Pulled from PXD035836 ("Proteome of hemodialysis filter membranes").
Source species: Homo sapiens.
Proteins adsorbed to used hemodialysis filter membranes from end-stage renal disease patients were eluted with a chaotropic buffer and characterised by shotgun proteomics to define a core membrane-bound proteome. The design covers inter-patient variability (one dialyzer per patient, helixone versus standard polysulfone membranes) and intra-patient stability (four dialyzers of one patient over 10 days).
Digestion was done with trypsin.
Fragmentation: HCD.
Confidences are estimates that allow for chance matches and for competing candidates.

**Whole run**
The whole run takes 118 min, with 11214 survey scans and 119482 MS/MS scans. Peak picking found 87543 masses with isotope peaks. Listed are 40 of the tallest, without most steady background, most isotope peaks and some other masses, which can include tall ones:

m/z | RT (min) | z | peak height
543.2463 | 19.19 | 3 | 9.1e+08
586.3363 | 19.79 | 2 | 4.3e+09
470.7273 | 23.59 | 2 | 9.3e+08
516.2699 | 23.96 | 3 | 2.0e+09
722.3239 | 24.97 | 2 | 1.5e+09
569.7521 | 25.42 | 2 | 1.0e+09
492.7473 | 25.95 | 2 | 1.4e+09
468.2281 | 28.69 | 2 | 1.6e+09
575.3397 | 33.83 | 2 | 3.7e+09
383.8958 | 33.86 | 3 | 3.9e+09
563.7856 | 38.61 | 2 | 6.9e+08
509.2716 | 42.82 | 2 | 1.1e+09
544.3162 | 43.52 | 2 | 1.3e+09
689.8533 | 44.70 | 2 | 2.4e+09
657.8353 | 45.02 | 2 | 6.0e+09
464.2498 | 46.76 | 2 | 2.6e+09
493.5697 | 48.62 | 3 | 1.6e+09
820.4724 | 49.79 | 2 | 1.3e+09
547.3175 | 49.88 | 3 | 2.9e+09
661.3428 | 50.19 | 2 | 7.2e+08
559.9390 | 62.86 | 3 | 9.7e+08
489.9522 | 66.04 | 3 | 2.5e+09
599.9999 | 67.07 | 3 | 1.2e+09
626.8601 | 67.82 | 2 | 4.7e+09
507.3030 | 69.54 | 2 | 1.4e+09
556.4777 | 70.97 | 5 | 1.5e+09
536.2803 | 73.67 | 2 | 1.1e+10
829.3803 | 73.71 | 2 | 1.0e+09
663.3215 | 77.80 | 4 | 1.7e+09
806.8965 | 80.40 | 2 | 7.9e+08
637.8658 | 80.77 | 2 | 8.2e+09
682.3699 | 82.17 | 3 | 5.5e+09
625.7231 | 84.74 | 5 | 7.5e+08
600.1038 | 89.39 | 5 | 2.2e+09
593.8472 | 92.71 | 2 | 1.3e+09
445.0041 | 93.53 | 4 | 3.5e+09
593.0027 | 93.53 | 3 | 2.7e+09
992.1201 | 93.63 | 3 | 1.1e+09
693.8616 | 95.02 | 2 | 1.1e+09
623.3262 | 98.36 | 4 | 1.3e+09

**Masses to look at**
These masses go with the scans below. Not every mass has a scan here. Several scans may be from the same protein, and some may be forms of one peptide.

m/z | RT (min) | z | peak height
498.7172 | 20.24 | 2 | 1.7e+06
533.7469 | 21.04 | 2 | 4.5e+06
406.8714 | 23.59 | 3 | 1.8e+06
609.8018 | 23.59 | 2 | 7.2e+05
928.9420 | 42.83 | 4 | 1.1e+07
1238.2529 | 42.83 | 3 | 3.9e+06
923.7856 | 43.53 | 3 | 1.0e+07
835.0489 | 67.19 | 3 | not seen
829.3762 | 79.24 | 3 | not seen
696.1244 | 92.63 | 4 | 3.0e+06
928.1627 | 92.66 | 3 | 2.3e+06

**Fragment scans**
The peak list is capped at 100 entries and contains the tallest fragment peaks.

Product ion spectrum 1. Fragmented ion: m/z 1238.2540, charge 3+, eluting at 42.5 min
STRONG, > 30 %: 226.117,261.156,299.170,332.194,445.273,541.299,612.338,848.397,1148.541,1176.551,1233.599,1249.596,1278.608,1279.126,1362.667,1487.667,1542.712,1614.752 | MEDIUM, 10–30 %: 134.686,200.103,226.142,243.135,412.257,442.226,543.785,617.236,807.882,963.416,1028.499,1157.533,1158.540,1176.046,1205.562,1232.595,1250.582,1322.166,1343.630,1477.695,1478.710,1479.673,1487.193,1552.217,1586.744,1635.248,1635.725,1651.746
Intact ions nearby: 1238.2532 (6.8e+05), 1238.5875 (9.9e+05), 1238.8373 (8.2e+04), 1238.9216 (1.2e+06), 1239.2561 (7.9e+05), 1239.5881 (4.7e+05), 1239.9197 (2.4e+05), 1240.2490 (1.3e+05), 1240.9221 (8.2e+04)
Suggested sequence: VAQLEAQC(cam)QEPC(cam)KDTVQIHDITGKDC(cam)QDIANK [99%]
Interpreted peaks:
200.103  int. AQ
243.135  int. LE
261.156  y2
299.170  b3
332.194  y3
412.257  b4
445.273  y4
541.299  b5
612.338  b6
807.882  y14²⁺
848.397  y7
963.416  y8
1028.499  b9
1148.541  y10
1157.533  b10
1158.540  b10 iso1
1176.046  b20²⁺
1176.551  b20²⁺ iso1
1232.595  b21²⁺
1249.596  y11
1278.608  y22²⁺
1362.667  y12
1477.695  y13
1478.710  y13 iso1
1487.193  y25²⁺
1542.712  b13
1586.744  y27²⁺
1614.752  y14

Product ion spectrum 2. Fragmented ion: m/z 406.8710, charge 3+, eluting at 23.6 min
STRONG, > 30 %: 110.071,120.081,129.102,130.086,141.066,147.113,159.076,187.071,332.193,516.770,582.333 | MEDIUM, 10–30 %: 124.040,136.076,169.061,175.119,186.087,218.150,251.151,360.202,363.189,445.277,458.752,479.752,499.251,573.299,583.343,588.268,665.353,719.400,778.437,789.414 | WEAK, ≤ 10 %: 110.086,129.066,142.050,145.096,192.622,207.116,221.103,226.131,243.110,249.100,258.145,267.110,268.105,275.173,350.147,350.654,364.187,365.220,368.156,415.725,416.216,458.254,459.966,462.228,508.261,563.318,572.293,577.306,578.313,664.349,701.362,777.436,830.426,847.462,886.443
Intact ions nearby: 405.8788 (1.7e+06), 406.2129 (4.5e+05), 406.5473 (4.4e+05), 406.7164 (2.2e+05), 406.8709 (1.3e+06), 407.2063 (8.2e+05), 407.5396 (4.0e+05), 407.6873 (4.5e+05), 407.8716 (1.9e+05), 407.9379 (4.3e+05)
Suggested sequence: GEGQQHHLGGAK [99%]
Interpreted peaks:
110.071  imm. H
129.066  int. GA
129.102  y1-H2O
130.086  y1-NH3
147.113  y1
159.076  a2
169.061  b2-H2O
186.087  int. GQ
187.071  b2
218.150  y2
251.151  int. HL
258.145  y3-NH3
275.173  y3
332.193  y4
360.202  y7²⁺
445.277  y5
479.752  y9-NH3²⁺
508.261  y10-NH3²⁺
516.770  y10²⁺
572.293  y11-H2O²⁺
582.333  y6
719.400  y7
830.426  y8-NH3
847.462  y8

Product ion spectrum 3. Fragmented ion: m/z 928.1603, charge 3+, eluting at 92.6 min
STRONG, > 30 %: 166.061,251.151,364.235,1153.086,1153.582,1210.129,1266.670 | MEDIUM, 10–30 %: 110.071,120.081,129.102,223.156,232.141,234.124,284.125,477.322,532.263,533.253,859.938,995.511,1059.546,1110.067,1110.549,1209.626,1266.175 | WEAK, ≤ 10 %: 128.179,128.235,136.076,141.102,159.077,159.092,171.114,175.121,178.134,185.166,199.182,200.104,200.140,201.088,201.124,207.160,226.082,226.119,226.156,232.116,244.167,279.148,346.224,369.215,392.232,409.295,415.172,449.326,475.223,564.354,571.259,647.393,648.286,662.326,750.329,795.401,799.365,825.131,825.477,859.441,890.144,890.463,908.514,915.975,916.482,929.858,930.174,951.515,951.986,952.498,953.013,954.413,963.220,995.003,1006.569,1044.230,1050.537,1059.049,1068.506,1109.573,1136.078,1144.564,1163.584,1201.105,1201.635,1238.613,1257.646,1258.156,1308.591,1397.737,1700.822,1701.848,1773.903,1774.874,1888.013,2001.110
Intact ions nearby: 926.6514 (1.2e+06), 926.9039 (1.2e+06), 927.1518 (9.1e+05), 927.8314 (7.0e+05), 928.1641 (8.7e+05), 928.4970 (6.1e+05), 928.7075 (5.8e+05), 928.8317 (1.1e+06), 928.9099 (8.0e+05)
Suggested sequence: IHLISTQSAIPYALRVELEDWN(deam)GR [95%]
Interpreted peaks:
110.071  imm. H
136.076  imm. Y
159.077  int. SA
159.092  imm. W
175.121  y1
201.124  int. IS
223.156  a2
232.141  y2
251.151  b2
346.224  b3-H2O
364.235  b3
369.215  int. SAIP
449.326  a4
477.322  b4
533.253  y4
564.354  b5
647.393  b6-H2O
648.286  y5
859.938  y14²⁺
890.463  y23³⁺
916.482  y15²⁺
951.515  b9
951.986  y16²⁺
995.511  y17²⁺
1050.537  y18-H2O²⁺
1059.546  y18²⁺
1110.067  y19²⁺
1144.564  y20-H2O²⁺
1153.582  y20²⁺
1201.105  y21-H2O²⁺
1201.635  y21-NH3²⁺
1209.626  b21-H2O²⁺
1210.129  y21²⁺
1257.646  y22-H2O²⁺
1258.156  y22-NH3²⁺
1266.670  y22²⁺
1700.822  y14-H2O
1701.848  y14-NH3

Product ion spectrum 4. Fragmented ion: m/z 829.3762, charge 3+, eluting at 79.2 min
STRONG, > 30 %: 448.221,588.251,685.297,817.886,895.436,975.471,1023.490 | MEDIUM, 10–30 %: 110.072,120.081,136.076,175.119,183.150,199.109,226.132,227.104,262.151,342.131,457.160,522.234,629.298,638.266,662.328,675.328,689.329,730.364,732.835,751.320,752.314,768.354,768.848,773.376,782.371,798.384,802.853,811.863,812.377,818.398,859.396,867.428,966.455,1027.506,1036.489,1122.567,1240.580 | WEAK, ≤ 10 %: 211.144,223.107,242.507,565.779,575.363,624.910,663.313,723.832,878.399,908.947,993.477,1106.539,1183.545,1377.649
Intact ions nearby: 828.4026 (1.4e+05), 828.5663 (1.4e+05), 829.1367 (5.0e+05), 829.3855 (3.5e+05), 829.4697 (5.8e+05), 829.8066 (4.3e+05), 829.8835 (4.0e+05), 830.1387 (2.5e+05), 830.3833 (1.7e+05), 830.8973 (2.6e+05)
Suggested sequence: (pyro)-QVRPEHPAETEYDSLYPEDDL [90%]
Interpreted peaks:
110.072  imm. H
136.076  imm. Y
342.131  int. PED
457.160  int. PEDD
588.251  y5
629.298  b11²⁺
730.364  b6
751.320  y6
768.354  b13²⁺
802.853  b14-H2O²⁺
811.863  b14²⁺
859.396  b15-H2O²⁺
1027.506  b9
1240.580  b11-NH3

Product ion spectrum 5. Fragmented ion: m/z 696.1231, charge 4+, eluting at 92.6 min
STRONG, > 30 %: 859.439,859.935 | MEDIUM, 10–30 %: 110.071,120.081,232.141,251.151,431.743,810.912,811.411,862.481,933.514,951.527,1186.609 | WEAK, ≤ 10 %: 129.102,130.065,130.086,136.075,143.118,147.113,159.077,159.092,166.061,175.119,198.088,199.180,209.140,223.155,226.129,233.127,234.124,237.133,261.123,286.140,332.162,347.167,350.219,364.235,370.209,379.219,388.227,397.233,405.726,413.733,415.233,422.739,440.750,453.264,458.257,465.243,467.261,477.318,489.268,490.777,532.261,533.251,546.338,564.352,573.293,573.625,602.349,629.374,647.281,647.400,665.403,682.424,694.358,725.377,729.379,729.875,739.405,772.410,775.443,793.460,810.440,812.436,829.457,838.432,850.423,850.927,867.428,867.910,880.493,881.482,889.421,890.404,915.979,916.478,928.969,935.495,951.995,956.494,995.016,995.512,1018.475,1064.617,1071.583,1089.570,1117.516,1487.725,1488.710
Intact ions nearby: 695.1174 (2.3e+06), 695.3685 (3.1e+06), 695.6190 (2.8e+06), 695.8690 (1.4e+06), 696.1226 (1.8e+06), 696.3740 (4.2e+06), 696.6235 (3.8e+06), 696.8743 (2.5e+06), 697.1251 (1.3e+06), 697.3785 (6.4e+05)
Compared with scan 3, this peptide measures about 1.00 Da lighter. Shared peaks include that scan's b2, b3, b4, b5, b9, y1 and y2. Moved by the same mass, divided by the ion's charge: scan 3's y4 to 532.261, y14²⁺ to 859.439, y15²⁺ to 915.979, y17²⁺ to 995.016.
Suggested sequence: IHLISTQSAIPYALRVELEDWNGR [99%]
Interpreted peaks:
110.071  imm. H
136.075  imm. Y
159.077  int. SA
159.092  imm. W
175.119  y1
223.155  a2
232.141  y2
233.127  int. PY-CO
251.151  b2
261.123  int. PY
332.162  int. PYA
364.235  b3
388.227  b7-H2O²⁺
397.233  b7²⁺
431.743  b8-H2O²⁺
440.750  b8²⁺
467.261  b9-H2O²⁺
477.318  b4
532.261  y4
546.338  b5-H2O
564.352  b5
573.293  y14³⁺
573.625  y14³⁺ iso1
665.403  b6
729.379  y12²⁺
729.875  y12²⁺ iso1
775.443  b7-H2O
793.460  b7
810.912  y13²⁺
811.411  y13²⁺ iso1
850.423  y14-H2O²⁺
850.927  y14-NH3²⁺
859.439  y14²⁺
859.935  y14²⁺ iso1
862.481  b8-H2O
880.493  b8
889.421  y7
915.979  y15²⁺
916.478  y15²⁺ iso1
933.514  b9-H2O
951.527  b9
995.016  y17²⁺
995.512  y17²⁺ iso1
1064.617  b10
1117.516  y9

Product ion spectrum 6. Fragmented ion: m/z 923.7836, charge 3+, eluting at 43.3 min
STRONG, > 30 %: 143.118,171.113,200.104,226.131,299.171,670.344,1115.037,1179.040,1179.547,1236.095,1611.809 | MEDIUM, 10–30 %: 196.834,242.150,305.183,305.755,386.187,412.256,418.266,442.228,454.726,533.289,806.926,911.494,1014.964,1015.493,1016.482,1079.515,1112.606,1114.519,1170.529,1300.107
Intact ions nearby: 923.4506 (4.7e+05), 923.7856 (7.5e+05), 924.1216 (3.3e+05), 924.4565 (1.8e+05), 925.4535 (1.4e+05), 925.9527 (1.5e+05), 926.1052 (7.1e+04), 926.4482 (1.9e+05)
Suggested sequence: VAQLEAQC(cam)QEPC(cam)KDTVQIHDITGK picked at isotope +1 [60%]; else VAQLEAQ(deam)C(cam)QEPC(cam)KDTVQIHDITGK [20%]
Interpreted peaks (first sequence):
143.118  a2
171.113  b2
200.104  int. AQ
242.150  int. QL
299.171  b3
305.183  y3
386.187  int. PC(cam)K
412.256  b4
418.266  y4
442.228  int. AQLE
533.289  y5
670.344  y6
911.494  y8
1014.964  y17²⁺
1114.519  y19²⁺
1170.529  y20-NH3²⁺
1179.040  y20²⁺
1179.547  y20²⁺ iso1
1611.809  y14

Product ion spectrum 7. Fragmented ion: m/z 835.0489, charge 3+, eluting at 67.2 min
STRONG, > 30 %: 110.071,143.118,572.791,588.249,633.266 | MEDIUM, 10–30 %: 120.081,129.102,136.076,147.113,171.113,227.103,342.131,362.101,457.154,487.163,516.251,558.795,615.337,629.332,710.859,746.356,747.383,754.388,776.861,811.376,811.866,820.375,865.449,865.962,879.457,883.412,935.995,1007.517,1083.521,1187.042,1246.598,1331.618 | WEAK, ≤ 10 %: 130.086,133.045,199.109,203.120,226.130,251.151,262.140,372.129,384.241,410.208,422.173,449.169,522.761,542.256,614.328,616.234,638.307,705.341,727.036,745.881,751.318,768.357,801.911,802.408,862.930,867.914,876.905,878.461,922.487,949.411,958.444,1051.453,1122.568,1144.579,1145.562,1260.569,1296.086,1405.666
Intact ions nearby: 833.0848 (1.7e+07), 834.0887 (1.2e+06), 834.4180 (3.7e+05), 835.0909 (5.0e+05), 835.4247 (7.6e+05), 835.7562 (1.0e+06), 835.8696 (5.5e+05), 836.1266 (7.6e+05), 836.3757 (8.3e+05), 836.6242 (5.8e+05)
Compared with scan 4, this peptide measures about 17.02 Da heavier. The peaks in common include scan 4's y5 and y6. Shifted by that mass, divided by the ion's charge: scan 4's b6 to 747.383, b13²⁺ to 776.861, b14²⁺ to 820.375.
Suggested sequence: QVRPEHPAETEYDSLYPEDDL [90%]
Interpreted peaks:
110.071  imm. H
136.076  imm. Y
342.131  int. PED
384.241  b3
457.154  int. PEDD
522.761  b9²⁺
588.249  y5
747.383  b6
751.318  y6
768.357  b13-NH3²⁺
776.861  b13²⁺
811.376  b14-H2O²⁺
811.866  b14-NH3²⁺
820.375  b14²⁺
867.914  b15-H2O²⁺
876.905  b15²⁺
958.444  b16²⁺
1051.453  y18-H2O²⁺
1145.562  b10
Another precursor seems to contribute: LPDERGPLEHLYSLHIPNC(cam)DK, charge 3, m/z 835.09; its peaks: y1 147.113, y2 262.140, y3 422.173, y5 633.266, y7 883.412, b9 1007.517, y9 1083.521, b10 1144.579

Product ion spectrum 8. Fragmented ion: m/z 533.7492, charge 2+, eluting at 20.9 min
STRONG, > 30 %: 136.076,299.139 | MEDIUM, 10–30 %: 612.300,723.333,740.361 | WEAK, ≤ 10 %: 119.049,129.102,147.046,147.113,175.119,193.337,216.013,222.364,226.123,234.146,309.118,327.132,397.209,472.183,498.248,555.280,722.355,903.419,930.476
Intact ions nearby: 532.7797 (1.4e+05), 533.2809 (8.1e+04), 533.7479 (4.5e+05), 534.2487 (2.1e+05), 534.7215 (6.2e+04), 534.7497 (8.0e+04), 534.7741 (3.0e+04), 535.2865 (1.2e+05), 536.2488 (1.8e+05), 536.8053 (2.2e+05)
Suggested sequence: YYQGGTYSK [99%]
Interpreted peaks:
129.102  y1-H2O
136.076  imm. Y
147.113  y1
234.146  y2
299.139  a2
309.118  b2-H2O
327.132  b2
397.209  y3
498.248  y4
555.280  y5
612.300  y6
722.355  y7-H2O
723.333  y7-NH3
740.361  y7
903.419  y8

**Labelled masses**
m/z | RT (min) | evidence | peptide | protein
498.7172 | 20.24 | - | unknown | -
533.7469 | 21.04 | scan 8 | YYQGGTYSK | FGG
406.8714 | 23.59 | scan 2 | GEGQQHHLGGAK | FGG
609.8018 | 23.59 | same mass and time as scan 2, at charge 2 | GEGQQHHLGGAK | FGG
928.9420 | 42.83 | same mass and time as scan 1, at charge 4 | VAQLEAQC(cam)QEPC(cam)KDTVQIHDITGKDC(cam)QDIANK | FGG
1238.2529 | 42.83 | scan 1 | VAQLEAQC(cam)QEPC(cam)KDTVQIHDITGKDC(cam)QDIANK | FGG
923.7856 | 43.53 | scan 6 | VAQLEAQC(cam)QEPC(cam)KDTVQIHDITGK picked at isotope +1 (uncertain) | FGG
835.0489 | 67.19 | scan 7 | QVRPEHPAETEYDSLYPEDDL | FGG
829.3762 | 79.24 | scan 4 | (pyro)-QVRPEHPAETEYDSLYPEDDL | FGG
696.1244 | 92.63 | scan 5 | IHLISTQSAIPYALRVELEDWNGR | FGG
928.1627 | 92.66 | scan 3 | IHLISTQSAIPYALRVELEDWN(deam)GR | FGG

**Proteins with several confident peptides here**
- Scans 1, 2, 3, 4, 5, 6, 7 and 8: 6 peptides of Fibrinogen gamma chain (FGG, P02679). These scans cover residues 154-185, 259-282, 374-382 and 421-453 of its 453 residues.